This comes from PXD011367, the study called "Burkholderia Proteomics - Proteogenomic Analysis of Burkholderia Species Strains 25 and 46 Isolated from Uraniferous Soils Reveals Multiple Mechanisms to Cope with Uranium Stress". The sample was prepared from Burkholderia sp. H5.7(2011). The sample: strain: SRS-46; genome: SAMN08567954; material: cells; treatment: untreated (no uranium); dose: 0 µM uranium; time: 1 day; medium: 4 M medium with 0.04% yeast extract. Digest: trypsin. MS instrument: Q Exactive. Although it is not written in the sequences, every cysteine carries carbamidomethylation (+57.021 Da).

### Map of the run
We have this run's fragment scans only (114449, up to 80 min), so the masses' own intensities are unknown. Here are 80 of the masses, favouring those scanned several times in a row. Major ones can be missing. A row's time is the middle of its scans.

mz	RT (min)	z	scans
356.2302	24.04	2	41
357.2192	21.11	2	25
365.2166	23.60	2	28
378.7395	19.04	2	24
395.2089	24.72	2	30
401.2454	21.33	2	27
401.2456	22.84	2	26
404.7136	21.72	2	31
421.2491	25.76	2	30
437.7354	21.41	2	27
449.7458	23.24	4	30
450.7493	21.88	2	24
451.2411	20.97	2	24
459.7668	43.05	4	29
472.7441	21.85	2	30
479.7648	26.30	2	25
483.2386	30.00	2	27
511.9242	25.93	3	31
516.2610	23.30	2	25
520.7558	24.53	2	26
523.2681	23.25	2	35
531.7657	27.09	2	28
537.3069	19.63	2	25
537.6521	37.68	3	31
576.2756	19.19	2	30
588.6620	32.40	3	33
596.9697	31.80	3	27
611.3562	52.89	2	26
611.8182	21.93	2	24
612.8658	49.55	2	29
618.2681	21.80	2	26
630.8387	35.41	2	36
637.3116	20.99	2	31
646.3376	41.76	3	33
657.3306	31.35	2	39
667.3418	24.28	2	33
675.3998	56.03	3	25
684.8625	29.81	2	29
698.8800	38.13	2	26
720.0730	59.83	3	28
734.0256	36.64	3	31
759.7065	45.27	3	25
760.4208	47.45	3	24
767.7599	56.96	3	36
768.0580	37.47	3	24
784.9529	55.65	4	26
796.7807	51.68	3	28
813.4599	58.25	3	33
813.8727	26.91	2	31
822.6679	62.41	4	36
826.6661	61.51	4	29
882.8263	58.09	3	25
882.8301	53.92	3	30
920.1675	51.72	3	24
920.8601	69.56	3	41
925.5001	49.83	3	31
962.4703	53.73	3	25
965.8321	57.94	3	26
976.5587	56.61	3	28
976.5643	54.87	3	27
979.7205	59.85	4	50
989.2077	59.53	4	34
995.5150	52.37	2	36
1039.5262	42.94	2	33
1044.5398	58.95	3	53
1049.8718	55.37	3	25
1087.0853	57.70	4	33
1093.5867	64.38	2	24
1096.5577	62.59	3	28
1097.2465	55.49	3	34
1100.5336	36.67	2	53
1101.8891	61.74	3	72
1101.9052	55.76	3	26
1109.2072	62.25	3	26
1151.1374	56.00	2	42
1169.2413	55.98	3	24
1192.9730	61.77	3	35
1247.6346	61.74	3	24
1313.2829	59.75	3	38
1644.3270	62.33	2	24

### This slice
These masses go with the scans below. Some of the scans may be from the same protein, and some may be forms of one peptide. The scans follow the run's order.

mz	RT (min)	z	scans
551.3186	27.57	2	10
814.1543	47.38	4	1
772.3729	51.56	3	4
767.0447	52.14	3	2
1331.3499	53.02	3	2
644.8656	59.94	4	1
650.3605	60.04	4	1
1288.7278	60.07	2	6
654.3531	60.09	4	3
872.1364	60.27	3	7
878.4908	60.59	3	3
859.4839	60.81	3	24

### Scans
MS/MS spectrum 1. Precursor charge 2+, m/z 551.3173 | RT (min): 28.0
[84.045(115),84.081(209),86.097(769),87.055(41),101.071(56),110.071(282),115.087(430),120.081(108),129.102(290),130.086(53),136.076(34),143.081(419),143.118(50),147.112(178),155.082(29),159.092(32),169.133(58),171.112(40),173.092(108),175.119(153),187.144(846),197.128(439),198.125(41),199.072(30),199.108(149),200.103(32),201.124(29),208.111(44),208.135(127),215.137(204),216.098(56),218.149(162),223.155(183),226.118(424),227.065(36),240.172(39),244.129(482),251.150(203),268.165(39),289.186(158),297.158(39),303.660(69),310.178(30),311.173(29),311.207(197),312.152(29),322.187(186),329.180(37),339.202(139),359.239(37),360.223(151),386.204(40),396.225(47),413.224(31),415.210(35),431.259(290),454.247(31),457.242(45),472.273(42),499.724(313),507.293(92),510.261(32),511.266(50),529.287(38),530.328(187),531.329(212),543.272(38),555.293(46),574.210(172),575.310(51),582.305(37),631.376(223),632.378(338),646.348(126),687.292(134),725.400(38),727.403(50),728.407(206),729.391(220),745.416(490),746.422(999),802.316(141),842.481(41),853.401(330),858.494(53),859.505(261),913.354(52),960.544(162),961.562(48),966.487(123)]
Putative peptide: AATLNTVAAAAK (confidence 0.99)
Source protein: a variant or close relative of Electron transfer flavoprotein subunit alpha (WJ33_02795, A0A103RU64, Burkholderia ubonensis)
Fragment ions: 147.11 y1+, 218.15 y2+, 289.19 y3+, 360.22 y4+, 431.26 y5+, 530.33 y6+, 631.38 y7+, 745.42 y8+, 858.49 y9+, 143.08 b2+, 244.13 b3+, 129.10 y1-H2O+, 130.09 y1-NH3+, 201.12 y2-NH3+, 727.40 y8-H2O+, 226.12 b3-H2O+, 339.20 b4-H2O+, 115.09 a2+, 311.17 int TLN-H2O, 329.18 int TLN, 386.20 int NTVA, 84.08 Imm-K-NH3, 86.10 Imm-L/I, 87.06 Imm-N

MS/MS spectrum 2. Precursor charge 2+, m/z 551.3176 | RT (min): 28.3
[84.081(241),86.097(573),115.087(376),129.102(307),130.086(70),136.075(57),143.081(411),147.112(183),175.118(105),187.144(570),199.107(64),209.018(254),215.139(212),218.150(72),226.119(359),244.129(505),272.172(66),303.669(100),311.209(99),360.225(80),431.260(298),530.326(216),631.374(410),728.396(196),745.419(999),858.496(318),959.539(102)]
Same precursor as scan 1 and at about the same time. The peaks in common include that scan's y1+, y2+, y4+, y5+, y6+, y7+, y8+ and y9+.
Putative peptide: AATLNTVAAAAK (confidence 0.99)
Source protein: a variant or close relative of Electron transfer flavoprotein subunit alpha (WJ33_02795, A0A103RU64, Burkholderia ubonensis)
Fragment ions: 147.11 y1+, 218.15 y2+, 360.23 y4+, 431.26 y5+, 530.33 y6+, 631.37 y7+, 745.42 y8+, 858.50 y9+, 959.54 y10+, 143.08 b2+, 244.13 b3+, 129.10 y1-H2O+, 130.09 y1-NH3+, 728.40 y8-NH3+, 226.12 b3-H2O+, 115.09 a2+, 187.14 int TL-CO, 215.14 int TL, 84.08 Imm-K-NH3, 86.10 Imm-L/I

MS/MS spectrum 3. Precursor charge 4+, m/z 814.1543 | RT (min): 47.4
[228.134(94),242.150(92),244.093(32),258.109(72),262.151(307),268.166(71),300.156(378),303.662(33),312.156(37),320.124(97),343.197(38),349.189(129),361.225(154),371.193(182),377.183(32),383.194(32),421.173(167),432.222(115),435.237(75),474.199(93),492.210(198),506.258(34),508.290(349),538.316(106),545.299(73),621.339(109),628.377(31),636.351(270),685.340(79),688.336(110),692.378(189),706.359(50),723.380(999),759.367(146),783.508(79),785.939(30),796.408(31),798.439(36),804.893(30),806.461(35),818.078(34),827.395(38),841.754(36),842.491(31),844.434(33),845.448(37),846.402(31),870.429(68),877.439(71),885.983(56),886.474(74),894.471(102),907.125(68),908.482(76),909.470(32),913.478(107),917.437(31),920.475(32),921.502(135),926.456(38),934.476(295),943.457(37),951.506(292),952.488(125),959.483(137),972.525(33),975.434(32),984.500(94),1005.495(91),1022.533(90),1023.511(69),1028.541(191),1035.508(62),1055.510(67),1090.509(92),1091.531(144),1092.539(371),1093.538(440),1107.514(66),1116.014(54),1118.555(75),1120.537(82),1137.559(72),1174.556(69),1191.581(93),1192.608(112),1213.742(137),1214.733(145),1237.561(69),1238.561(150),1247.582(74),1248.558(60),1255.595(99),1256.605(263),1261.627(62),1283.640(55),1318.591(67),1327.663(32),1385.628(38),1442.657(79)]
Putative peptide: ATGFDPVAAEGGSASVEKIEAAADTGKSQFVSR (confidence 0.90)
Source protein: a variant or close relative of Electron transfer flavoprotein subunit alpha (WJ33_02795, A0A103RU64, Burkholderia ubonensis)
Fragment ions: 262.15 y2+, 361.23 y3+, 508.29 y4+, 636.35 y5+, 723.38 y6+, 1283.64 y26++, 377.18 b4+, 492.21 b5+, 688.34 b7+, 759.37 b8+, 1318.59 b15+, 706.36 y6-NH3+, 845.45 y16-H2O++, 474.20 b5-H2O+, 349.19 a4+, 242.15 int VAA, 244.09 int EGG, 258.11 int AEG, 268.17 int PVA, 312.16 int DPV, 320.12 int GFD, 371.19 int VAAE, 383.19 int DPVA, 421.17 int TGFD

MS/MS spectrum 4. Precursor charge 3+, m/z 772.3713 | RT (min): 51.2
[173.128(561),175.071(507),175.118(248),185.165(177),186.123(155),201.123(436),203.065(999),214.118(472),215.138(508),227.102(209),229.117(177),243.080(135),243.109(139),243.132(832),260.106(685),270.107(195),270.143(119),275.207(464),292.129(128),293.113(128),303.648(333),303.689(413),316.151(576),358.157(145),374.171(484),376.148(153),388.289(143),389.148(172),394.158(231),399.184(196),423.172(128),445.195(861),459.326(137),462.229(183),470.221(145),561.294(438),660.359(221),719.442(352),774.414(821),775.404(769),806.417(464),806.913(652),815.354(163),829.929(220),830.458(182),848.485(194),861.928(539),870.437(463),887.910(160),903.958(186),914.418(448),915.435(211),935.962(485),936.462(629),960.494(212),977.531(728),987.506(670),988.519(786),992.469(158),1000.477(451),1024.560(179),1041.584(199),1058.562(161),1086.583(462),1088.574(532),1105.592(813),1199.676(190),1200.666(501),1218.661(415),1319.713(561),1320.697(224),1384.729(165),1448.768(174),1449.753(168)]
Putative peptide: SDLEMQYETLQEELM[+15.9949]ALKK (confidence 0.90)
Source protein: Keratin, type I cytoskeletal 9 (KRT9, P35527, Homo sapiens) (or a close relative), a common contaminant
Fragment ions: 275.21 y2+, 388.29 y3+, 459.33 y4+, 303.69 y5++, 719.44 y6+, 848.49 y7+, 977.53 y8+, 1105.59 y9+, 1218.66 y10+, 1319.71 y11+, 660.36 y11++, 1448.77 y12+, 806.42 y13++, 870.44 y14++, 935.96 y15++, 1000.48 y16++, 203.07 b2+, 316.15 b3+, 445.20 b4+, 960.49 y8-NH3+, 1041.58 y9-CH4SO+, 1088.57 y9-NH3+, 1200.67 y10-H2O+, 774.41 y13-CH4SO++, 861.93 y14-NH3++, 903.96 y15-CH4SO++, 175.07 a2+, 201.12 int DL-CO, 215.14 int TL, 229.12 int DL, 243.13 int LE, 260.11 int MQ, 292.13 int QY, 293.11 int YE, 358.16 int DLE, 374.17 int LEM, 376.15 int YET-H2O, 389.15 int EMQ, 394.16 int YET, 806.91 y13++ iso1, 936.46 y15++ iso1

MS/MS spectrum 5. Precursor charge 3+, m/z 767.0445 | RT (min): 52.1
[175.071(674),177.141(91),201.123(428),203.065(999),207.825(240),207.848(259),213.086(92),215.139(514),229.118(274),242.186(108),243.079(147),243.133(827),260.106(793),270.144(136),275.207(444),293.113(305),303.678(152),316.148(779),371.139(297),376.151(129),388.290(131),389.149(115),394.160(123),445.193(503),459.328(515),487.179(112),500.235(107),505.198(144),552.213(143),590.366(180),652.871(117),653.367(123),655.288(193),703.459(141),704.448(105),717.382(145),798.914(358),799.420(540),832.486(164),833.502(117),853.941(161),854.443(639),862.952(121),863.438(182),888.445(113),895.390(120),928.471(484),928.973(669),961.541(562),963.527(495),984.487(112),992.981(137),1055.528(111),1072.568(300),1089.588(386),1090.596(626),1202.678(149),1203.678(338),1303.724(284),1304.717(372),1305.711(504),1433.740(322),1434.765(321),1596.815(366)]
Compared with scan 4, this peptide measures about 15.98 Da lighter. Recurring here: that scan's b2+, b3+, b4+, y2+, y3+ and y4+. Moved by the same mass: that scan's y6+ to 703.46, y7+ to 832.49, y8+ to 961.54, y9+ to 1089.59, y10+ to 1202.68.
Putative peptide: SDLEMQYETLQEELMALKK (confidence 0.99)
Source protein: Keratin, type I cytoskeletal 9 (KRT9, P35527, Homo sapiens) (or a close relative), a common contaminant
Fragment ions: 275.21 y2+, 388.29 y3+, 459.33 y4+, 590.37 y5+, 703.46 y6+, 832.49 y7+, 961.54 y8+, 1089.59 y9+, 1202.68 y10+, 1303.72 y11+, 203.07 b2+, 316.15 b3+, 445.19 b4+, 1072.57 y9-NH3+, 853.94 y14-NH3++, 175.07 a2+, 371.14 int EMQ-H2O, 376.15 int YET-H2O, 389.15 int EMQ, 394.16 int YET, 500.24 int LQEE, 552.21 int EMQY, 1304.72 y11+ iso1, 1305.71 y11+ iso2

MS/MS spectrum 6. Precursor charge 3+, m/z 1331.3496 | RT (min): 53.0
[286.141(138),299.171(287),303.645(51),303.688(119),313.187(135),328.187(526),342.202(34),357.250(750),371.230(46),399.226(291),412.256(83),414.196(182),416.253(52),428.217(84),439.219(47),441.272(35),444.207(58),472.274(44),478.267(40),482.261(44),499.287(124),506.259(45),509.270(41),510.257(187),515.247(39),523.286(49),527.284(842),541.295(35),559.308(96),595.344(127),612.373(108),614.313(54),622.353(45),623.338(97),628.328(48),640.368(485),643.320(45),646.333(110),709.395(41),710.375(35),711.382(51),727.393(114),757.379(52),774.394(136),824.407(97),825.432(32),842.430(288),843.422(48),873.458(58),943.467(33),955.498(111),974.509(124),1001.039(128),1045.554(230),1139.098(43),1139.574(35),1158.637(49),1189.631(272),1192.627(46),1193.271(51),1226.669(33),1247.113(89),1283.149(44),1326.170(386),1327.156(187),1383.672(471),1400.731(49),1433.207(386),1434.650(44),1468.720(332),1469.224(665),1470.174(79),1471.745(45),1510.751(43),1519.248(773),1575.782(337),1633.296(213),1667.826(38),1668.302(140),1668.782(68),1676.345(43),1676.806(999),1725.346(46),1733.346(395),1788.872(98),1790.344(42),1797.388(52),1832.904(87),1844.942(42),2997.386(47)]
Putative peptide: LDVAQISDITAVDSADTFERPIYAGNAIATVQSSDPIK (confidence 0.99)
Source protein: a variant or close relative of Electron transfer flavoprotein subunit alpha (WJ33_02795, A0A103RU64, Burkholderia ubonensis)
Fragment ions: 357.25 y3+, 472.27 y4+, 559.31 y5+, 646.33 y6+, 774.39 y7+, 873.46 y8+, 974.51 y9+, 1045.55 y10+, 523.29 y10++, 1158.64 y11+, 1400.73 y14+, 1471.75 y15+, 1844.94 y18+, 1001.04 y19++, 1139.10 y21++, 1189.63 y22++, 1247.11 y23++, 1326.17 y25++, 1383.67 y26++, 1433.21 y27++, 1468.72 y28++, 1519.25 y29++, 1575.78 y30++, 1633.30 y31++, 1676.81 y32++, 1733.35 y33++, 1797.39 y34++, 1832.90 y35++, 328.19 b3+, 399.23 b4+, 527.28 b5+, 640.37 b6+, 727.39 b7+, 842.43 b8+, 955.50 b9+, 1226.67 b12+, 541.30 y5-H2O+, 628.33 y6-H2O+, 757.38 y7-NH3+, 1510.75 y29-NH3++, 1667.83 y32-H2O++, 1668.30 y32-NH3++, 1788.87 y34-NH3++, 509.27 b5-H2O+, 510.26 b5-NH3+, 622.35 b6-H2O+, 623.34 b6-NH3+, 709.40 b7-H2O+, 710.38 b7-NH3+, 824.41 b8-H2O+, 499.29 a5+, 299.17 int VAQ, 313.19 int AQI, 412.26 int VAQI, 414.20 int DVAQ, 444.21 int QISD, 1469.22 y28++ iso1

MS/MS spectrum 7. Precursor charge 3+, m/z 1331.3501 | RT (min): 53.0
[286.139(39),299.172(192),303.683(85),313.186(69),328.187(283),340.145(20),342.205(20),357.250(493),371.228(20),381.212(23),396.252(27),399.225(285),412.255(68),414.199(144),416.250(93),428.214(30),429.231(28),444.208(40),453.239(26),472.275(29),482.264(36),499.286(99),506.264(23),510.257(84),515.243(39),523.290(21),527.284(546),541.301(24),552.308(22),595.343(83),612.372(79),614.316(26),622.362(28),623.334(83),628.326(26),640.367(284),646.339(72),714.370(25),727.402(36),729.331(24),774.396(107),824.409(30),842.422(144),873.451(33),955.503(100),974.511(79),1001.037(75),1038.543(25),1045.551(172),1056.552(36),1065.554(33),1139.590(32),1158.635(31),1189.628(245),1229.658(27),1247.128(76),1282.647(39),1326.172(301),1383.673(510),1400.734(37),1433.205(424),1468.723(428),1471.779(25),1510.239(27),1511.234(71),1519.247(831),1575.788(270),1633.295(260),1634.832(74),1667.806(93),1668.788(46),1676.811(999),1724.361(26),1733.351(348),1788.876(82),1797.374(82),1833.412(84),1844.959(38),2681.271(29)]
Same precursor as scan 6 and at about the same time. Recurring here: scan 6's y27++, y28++, y29++, y30++, y31++, y32++, y33++ and y34++.
Putative peptide: LDVAQISDITAVDSADTFERPIYAGNAIATVQSSDPIK (confidence 0.99)
Source protein: a variant or close relative of Electron transfer flavoprotein subunit alpha (WJ33_02795, A0A103RU64, Burkholderia ubonensis)
Fragment ions: 357.25 y3+, 472.28 y4+, 646.34 y6+, 774.40 y7+, 873.45 y8+, 974.51 y9+, 1045.55 y10+, 523.29 y10++, 1158.64 y11+, 1229.66 y12+, 1400.73 y14+, 1471.78 y15+, 1634.83 y16+, 1844.96 y18+, 1001.04 y19++, 1065.55 y20++, 1189.63 y22++, 1247.13 y23++, 1282.65 y24++, 1326.17 y25++, 1383.67 y26++, 1433.21 y27++, 1468.72 y28++, 1519.25 y29++, 1575.79 y30++, 1633.30 y31++, 1676.81 y32++, 1733.35 y33++, 1797.37 y34++, 328.19 b3+, 399.23 b4+, 527.28 b5+, 640.37 b6+, 727.40 b7+, 842.42 b8+, 955.50 b9+, 1056.55 b10+, 541.30 y5-H2O+, 628.33 y6-H2O+, 1510.24 y29-H2O++, 1667.81 y32-H2O++, 1724.36 y33-H2O++, 1788.88 y34-NH3++, 381.21 b4-H2O+, 510.26 b5-NH3+, 622.36 b6-H2O+, 623.33 b6-NH3+, 824.41 b8-H2O+, 1038.54 b10-H2O+, 371.23 a4+, 499.29 a5+, 612.37 a6+, 286.14 int DVA, 299.17 int VAQ, 313.19 int AQI, 412.26 int VAQI, 414.20 int DVAQ, 429.23 int ISDI, 444.21 int QISD

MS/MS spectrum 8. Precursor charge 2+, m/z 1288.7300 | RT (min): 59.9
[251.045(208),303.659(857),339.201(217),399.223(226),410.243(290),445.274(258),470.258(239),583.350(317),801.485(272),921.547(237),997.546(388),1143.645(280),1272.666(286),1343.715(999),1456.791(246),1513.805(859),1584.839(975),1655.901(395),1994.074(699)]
Putative peptide: VLLADAPQLAAGLAENVEATALNIAK (confidence 0.90)
Source protein: a variant or close relative of Electron transfer flavoprotein subunit alpha (WJ33_02795, A0A103RU64, Burkholderia ubonensis)
Fragment ions: 445.27 y4+, 801.49 y8+, 1143.65 y11+, 1272.67 y12+, 1343.72 y13+, 1456.79 y14+, 1513.81 y15+, 1584.84 y16+, 1655.90 y17+, 1994.07 y20+, 997.55 y20++, 583.35 b6+, 921.55 b9+, 339.20 int PQL

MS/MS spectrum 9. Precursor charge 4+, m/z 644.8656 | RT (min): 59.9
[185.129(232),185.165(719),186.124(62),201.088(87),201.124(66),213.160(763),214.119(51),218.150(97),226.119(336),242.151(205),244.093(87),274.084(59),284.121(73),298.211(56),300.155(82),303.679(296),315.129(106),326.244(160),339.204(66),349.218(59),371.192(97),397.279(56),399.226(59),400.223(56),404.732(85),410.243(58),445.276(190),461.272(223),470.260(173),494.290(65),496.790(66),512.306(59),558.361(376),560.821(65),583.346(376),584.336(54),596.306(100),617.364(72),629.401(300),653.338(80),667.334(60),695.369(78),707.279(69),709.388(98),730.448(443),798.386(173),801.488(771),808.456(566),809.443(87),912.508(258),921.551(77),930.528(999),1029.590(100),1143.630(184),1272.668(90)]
The same neutral mass as scan 8, in a different charge state and at about the same time. Recurring here: scan 8's b6+, b9+, y4+, y8+, y11+ and y12+.
Putative peptide: VLLADAPQLAAGLAENVEATALNIAK (confidence 0.99)
Source protein: a variant or close relative of Electron transfer flavoprotein subunit alpha (WJ33_02795, A0A103RU64, Burkholderia ubonensis)
Fragment ions: 218.15 y2+, 445.28 y4+, 558.36 y5+, 629.40 y6+, 730.45 y7+, 801.49 y8+, 930.53 y9+, 1029.59 y10+, 1143.63 y11+, 1272.67 y12+, 213.16 b2+, 326.24 b3+, 397.28 b4+, 512.31 b5+, 583.35 b6+, 808.46 b8+, 921.55 b9+, 201.12 y2-NH3+, 912.51 y9-H2O+, 494.29 b5-H2O+, 185.17 a2+, 185.13 int LA, 186.12 int NV-CO, 201.09 int AE, 214.12 int NV, 226.12 int PQ, 242.15 int QL, 244.09 int EN, 298.21 int LLA, 300.16 int LAD, 315.13 int AEN, 339.20 int PQL, 371.19 int LADA, 410.24 int APQL

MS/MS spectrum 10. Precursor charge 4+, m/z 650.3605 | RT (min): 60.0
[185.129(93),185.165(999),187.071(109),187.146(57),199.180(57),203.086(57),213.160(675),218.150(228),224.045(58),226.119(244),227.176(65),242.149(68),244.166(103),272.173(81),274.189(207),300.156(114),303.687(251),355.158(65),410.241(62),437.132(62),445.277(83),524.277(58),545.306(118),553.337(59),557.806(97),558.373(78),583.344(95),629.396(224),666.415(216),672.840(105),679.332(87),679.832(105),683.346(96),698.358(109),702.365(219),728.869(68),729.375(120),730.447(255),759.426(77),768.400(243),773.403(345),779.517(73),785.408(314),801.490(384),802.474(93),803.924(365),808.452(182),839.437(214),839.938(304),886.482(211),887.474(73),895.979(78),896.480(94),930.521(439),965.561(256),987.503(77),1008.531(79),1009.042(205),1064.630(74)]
Against scan 8, this peptide measures about 21.97 Da heavier. Recurring here: scan 8's b6+, y4+ and y8+. Moved by the same mass, divided by the ion's charge: that scan's y20++ to 1008.53.
Putative peptide: VLLADAPQLAAGLAENVEATALNIAK with a sodium ion in place of a proton (+21.982 Da) (unlocalised) (confidence 0.90)
Source protein: a variant or close relative of Electron transfer flavoprotein subunit alpha (WJ33_02795, A0A103RU64, Burkholderia ubonensis)
Fragment ions: 218.15 y2+, 445.28 y4+, 629.40 y6+, 730.45 y7+, 801.49 y8+, 930.52 y9+, 683.35 y13++, 768.40 y15++, 803.92 y16++, 839.44 y17++, 895.98 y18++, 1008.53 y20++, 213.16 b2+, 583.34 b6+, 808.45 b8+, 887.47 y18-NH3++, 185.17 a2+, 185.13 int LA, 187.07 int AD, 199.18 int LL-CO, 226.12 int PQ, 227.18 int LL, 242.15 int QL, 300.16 int LAD, 355.16 int ADAP, 410.24 int APQL, 839.94 y17++ iso1, 896.48 y18++ iso1

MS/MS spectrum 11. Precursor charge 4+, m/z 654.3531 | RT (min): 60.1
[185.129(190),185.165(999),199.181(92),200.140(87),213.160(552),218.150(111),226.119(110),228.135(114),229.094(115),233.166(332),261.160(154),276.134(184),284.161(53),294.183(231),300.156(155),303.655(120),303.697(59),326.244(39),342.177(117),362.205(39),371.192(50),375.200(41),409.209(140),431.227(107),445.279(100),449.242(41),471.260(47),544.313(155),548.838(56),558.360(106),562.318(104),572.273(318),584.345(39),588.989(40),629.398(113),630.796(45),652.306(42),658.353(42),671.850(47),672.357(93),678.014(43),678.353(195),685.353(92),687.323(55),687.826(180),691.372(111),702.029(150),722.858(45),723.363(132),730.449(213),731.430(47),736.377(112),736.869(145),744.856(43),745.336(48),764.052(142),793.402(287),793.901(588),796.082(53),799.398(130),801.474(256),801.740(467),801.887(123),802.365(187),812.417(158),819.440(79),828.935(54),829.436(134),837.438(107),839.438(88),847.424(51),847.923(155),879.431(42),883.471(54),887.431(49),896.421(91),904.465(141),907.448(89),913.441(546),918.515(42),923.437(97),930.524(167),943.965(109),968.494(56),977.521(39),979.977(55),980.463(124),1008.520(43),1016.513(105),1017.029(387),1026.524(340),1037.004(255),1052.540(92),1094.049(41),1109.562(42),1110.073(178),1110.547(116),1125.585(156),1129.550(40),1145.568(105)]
Putative peptide: VLLADAPQLAAGLAENVEATALNIAK, carrying a potassium ion in place of a proton (+37.956 Da) at an undetermined site (confidence 0.40)
Source protein: a variant or close relative of Electron transfer flavoprotein subunit alpha (WJ33_02795, A0A103RU64, Burkholderia ubonensis), if the peptide is right
Fragment ions: 218.15 y2+, 445.28 y4+, 558.36 y5+, 629.40 y6+, 730.45 y7+, 801.47 y8+, 930.52 y9+, 847.42 y17++, 1109.56 y22++, 213.16 b2+, 326.24 b3+, 200.14 y2-H2O+, 185.17 a2+, 300.16 int LAD, 371.19 int LADA

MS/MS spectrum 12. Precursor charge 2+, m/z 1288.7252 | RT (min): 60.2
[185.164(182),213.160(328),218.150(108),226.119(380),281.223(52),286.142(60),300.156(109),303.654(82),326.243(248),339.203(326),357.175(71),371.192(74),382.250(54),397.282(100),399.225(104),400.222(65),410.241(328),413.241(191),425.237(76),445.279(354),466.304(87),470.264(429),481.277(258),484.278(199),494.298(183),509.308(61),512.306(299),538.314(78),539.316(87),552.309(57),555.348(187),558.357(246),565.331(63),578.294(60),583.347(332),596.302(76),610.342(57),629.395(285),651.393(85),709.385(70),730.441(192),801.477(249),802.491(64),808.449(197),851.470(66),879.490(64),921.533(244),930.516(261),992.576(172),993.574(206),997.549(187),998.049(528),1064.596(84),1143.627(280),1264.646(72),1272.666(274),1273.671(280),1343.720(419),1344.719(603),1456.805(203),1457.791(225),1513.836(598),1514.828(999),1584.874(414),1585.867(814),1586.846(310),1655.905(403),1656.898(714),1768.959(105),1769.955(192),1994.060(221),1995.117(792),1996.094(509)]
Same neutral mass as scan 9, at another charge and at about the same time. The peaks in common include that scan's y4+, y5+, y6+, y7+, y8+, y9+, y11+ and y12+.
Putative peptide: VLLADAPQLAAGLAENVEATALNIAK (confidence 0.99)
Source protein: a variant or close relative of Electron transfer flavoprotein subunit alpha (WJ33_02795, A0A103RU64, Burkholderia ubonensis)
Fragment ions: 218.15 y2+, 445.28 y4+, 558.36 y5+, 629.40 y6+, 730.44 y7+, 801.48 y8+, 930.52 y9+, 1143.63 y11+, 1272.67 y12+, 1343.72 y13+, 1456.81 y14+, 1513.84 y15+, 1584.87 y16+, 1655.91 y17+, 1768.96 y18+, 1994.06 y20+, 997.55 y20++, 213.16 b2+, 326.24 b3+, 397.28 b4+, 512.31 b5+, 583.35 b6+, 808.45 b8+, 921.53 b9+, 992.58 b10+, 494.30 b5-H2O+, 565.33 b6-H2O+, 185.16 a2+, 555.35 a6+, 226.12 int PQ, 300.16 int LAD, 339.20 int PQL, 371.19 int LADA, 410.24 int APQL, 413.24 int LLAD, 481.28 int PQLAA, 993.57 b10+ iso1, 1273.67 y12+ iso1, 1344.72 y13+ iso1, 1514.83 y15+ iso1, 1656.90 y17+ iso1, 1769.96 y18+ iso1

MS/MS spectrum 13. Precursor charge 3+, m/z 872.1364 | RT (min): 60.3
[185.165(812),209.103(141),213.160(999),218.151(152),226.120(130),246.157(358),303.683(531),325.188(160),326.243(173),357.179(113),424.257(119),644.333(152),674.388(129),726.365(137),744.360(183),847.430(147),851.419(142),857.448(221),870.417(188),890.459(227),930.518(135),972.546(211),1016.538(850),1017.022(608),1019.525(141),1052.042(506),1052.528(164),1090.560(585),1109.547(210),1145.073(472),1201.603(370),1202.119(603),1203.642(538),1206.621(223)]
Putative peptide: VLLADAPQLAAGLAENVEATALNIAK + a potassium ion in place of a proton (+37.956 Da) (site open) (confidence 0.40)
Source protein: a variant or close relative of Electron transfer flavoprotein subunit alpha (WJ33_02795, A0A103RU64, Burkholderia ubonensis), if the peptide is right
Fragment ions: 218.15 y2+, 930.52 y9+, 847.43 y17++, 1016.54 y20++, 1052.04 y21++, 1109.55 y22++, 1145.07 y23++, 1201.60 y24++, 213.16 b2+, 326.24 b3+, 185.17 a2+, 226.12 int PQ

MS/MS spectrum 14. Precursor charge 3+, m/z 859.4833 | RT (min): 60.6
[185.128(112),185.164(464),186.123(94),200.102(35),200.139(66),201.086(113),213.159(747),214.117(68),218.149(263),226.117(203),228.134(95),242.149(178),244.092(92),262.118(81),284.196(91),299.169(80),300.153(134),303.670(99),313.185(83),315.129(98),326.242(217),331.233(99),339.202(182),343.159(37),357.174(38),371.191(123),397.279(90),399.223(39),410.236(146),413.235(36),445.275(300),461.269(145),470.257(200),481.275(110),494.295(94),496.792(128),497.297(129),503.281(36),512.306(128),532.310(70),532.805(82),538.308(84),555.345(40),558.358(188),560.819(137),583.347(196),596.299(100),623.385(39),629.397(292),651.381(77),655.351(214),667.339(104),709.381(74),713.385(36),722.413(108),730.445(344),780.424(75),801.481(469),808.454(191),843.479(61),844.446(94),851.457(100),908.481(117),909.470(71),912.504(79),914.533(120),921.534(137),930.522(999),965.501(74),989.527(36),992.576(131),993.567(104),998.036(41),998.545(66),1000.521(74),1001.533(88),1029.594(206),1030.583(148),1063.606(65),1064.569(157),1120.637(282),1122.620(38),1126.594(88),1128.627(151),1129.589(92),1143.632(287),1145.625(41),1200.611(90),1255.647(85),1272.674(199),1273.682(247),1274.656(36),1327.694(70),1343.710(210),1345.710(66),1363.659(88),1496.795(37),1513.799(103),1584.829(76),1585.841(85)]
Same neutral mass as scan 9, at another charge. The peaks in common include that scan's y5+, y6+, y7+, y8+, y9+, y10+, y11+ and y12+.
Putative peptide: VLLADAPQLAAGLAENVEATALNIAK (confidence 0.99)
Source protein: a variant or close relative of Electron transfer flavoprotein subunit alpha (WJ33_02795, A0A103RU64, Burkholderia ubonensis)
Fragment ions: 218.15 y2+, 331.23 y3+, 445.28 y4+, 558.36 y5+, 629.40 y6+, 730.45 y7+, 801.48 y8+, 930.52 y9+, 1029.59 y10+, 1143.63 y11+, 1272.67 y12+, 1343.71 y13+, 1513.80 y15+, 213.16 b2+, 326.24 b3+, 397.28 b4+, 512.31 b5+, 583.35 b6+, 808.45 b8+, 921.53 b9+, 992.58 b10+, 1063.61 b11+, 1120.64 b12+, 200.14 y2-H2O+, 912.50 y9-H2O+, 1126.59 y11-NH3+, 1255.65 y12-NH3+, 1496.80 y15-NH3+, 494.30 b5-H2O+, 185.16 a2+, 555.35 a6+, 185.13 int LA, 186.12 int NV-CO, 200.10 int AAG, 201.09 int AE, 214.12 int NV, 226.12 int PQ, 228.13 int LN, 242.15 int QL, 244.09 int EN, 299.17 int ALN, 300.15 int LAD, 313.19 int QLA, 315.13 int AEN, 339.20 int PQL, 343.16 int ENV, 371.19 int LADA, 410.24 int APQL, 413.24 int LLAD, 481.28 int PQLAA, 1273.68 y12+ iso1

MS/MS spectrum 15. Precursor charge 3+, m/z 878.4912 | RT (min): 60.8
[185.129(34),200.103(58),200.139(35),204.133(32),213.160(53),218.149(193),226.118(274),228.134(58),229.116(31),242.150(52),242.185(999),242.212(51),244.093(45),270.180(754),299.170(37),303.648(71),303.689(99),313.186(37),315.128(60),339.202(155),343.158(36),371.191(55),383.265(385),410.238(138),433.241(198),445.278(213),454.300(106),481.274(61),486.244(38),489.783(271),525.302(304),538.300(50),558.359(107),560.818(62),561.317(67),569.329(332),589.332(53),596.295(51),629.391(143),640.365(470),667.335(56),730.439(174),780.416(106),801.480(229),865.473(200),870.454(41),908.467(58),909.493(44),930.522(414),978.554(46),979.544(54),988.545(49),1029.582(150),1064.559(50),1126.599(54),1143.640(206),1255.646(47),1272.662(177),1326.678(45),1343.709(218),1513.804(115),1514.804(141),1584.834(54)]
Putative peptide: VLLADAPQLKAGLAENVEATALNIAK (confidence 0.90)
Source protein: a variant or close relative of Electron transfer flavoprotein subunit alpha (WJ33_02795, A0A103RU64, Burkholderia ubonensis)
Fragment ions: 218.15 y2+, 445.28 y4+, 558.36 y5+, 629.39 y6+, 730.44 y7+, 801.48 y8+, 930.52 y9+, 1029.58 y10+, 1143.64 y11+, 1272.66 y12+, 1343.71 y13+, 1513.80 y15+, 1584.83 y16+, 213.16 b2+, 200.14 y2-H2O+, 1126.60 y11-NH3+, 1255.65 y12-NH3+, 1326.68 y13-NH3+, 242.15 int AGL, 299.17 int ALN, 313.19 int AGLA, 315.13 int AEN, 339.20 int PQL, 343.16 int ENV, 371.19 int LADA, 410.24 int APQL, 1514.80 y15+ iso1

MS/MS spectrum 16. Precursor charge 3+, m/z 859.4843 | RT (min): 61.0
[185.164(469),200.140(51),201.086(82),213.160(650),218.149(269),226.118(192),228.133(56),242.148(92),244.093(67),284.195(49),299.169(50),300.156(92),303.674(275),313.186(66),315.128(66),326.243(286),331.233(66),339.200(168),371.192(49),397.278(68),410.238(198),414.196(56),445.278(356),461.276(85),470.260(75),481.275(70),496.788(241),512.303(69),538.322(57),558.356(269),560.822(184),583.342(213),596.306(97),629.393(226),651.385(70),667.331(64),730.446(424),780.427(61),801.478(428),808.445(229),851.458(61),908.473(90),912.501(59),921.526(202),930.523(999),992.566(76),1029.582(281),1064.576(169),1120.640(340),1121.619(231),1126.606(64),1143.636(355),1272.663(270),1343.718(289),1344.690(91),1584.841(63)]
Same neutral mass as scan 9, at another charge. Shared peaks include scan 9's y5+, y6+, y7+, y8+, y9+, y10+, y11+ and y12+.
Putative peptide: VLLADAPQLAAGLAENVEATALNIAK (confidence 0.99)
Source protein: a variant or close relative of Electron transfer flavoprotein subunit alpha (WJ33_02795, A0A103RU64, Burkholderia ubonensis)
Fragment ions: 218.15 y2+, 331.23 y3+, 445.28 y4+, 558.36 y5+, 629.39 y6+, 730.45 y7+, 801.48 y8+, 930.52 y9+, 1029.58 y10+, 1143.64 y11+, 1272.66 y12+, 1343.72 y13+, 1584.84 y16+, 213.16 b2+, 326.24 b3+, 397.28 b4+, 512.30 b5+, 583.34 b6+, 808.45 b8+, 921.53 b9+, 992.57 b10+, 1120.64 b12+, 200.14 y2-H2O+, 912.50 y9-H2O+, 1126.61 y11-NH3+, 185.16 a2+, 201.09 int AE, 226.12 int PQ, 228.13 int LN, 242.15 int QL, 244.09 int EN, 299.17 int ALN, 300.16 int LAD, 313.19 int QLA, 315.13 int AEN, 339.20 int PQL, 371.19 int LADA, 410.24 int APQL, 414.20 int AENV, 481.28 int PQLAA

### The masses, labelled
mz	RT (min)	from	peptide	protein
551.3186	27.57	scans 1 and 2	AATLNTVAAAAK	a variant or close relative of Electron transfer flavoprotein subunit alpha (A0A103RU64)
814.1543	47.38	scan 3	ATGFDPVAAEGGSASVEKIEAAADTGKSQFVSR	a variant or close relative of Electron transfer flavoprotein subunit alpha (A0A103RU64)
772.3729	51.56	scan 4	SDLEMQYETLQEELM[+15.9949]ALKK	KRT9 of Homo sapiens (or a close relative), a contaminant
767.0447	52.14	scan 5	SDLEMQYETLQEELMALKK	KRT9 of Homo sapiens (or a close relative), a contaminant
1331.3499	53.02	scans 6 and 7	LDVAQISDITAVDSADTFERPIYAGNAIATVQSSDPIK	a variant or close relative of Electron transfer flavoprotein subunit alpha (A0A103RU64)
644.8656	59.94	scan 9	VLLADAPQLAAGLAENVEATALNIAK	a variant or close relative of Electron transfer flavoprotein subunit alpha (A0A103RU64)
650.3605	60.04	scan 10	VLLADAPQLAAGLAENVEATALNIAK + a sodium ion in place of a proton (+21.982 Da) (site open)	a variant or close relative of Electron transfer flavoprotein subunit alpha (A0A103RU64)
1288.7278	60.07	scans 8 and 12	VLLADAPQLAAGLAENVEATALNIAK	a variant or close relative of Electron transfer flavoprotein subunit alpha (A0A103RU64)
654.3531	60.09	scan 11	VLLADAPQLAAGLAENVEATALNIAK with a potassium ion in place of a proton (+37.956 Da) (unlocalised) (only a guess)	a variant or close relative of Electron transfer flavoprotein subunit alpha (A0A103RU64), if the peptide is right
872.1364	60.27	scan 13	VLLADAPQLAAGLAENVEATALNIAK plus a potassium ion in place of a proton (+37.956 Da), site not determined (only a guess)	a variant or close relative of Electron transfer flavoprotein subunit alpha (A0A103RU64), if the peptide is right
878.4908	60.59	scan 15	VLLADAPQLKAGLAENVEATALNIAK	a variant or close relative of Electron transfer flavoprotein subunit alpha (A0A103RU64)
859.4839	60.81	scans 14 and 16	VLLADAPQLAAGLAENVEATALNIAK	a variant or close relative of Electron transfer flavoprotein subunit alpha (A0A103RU64)

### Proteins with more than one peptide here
- Scans 1, 2, 3, 6, 7, 8, 9, 10, 12, 14, 15 and 16: 5 peptides of Electron transfer flavoprotein subunit alpha (WJ33_02795, A0A103RU64, Burkholderia ubonensis) or of its close relatives. Scans 11 and 13 may belong here too.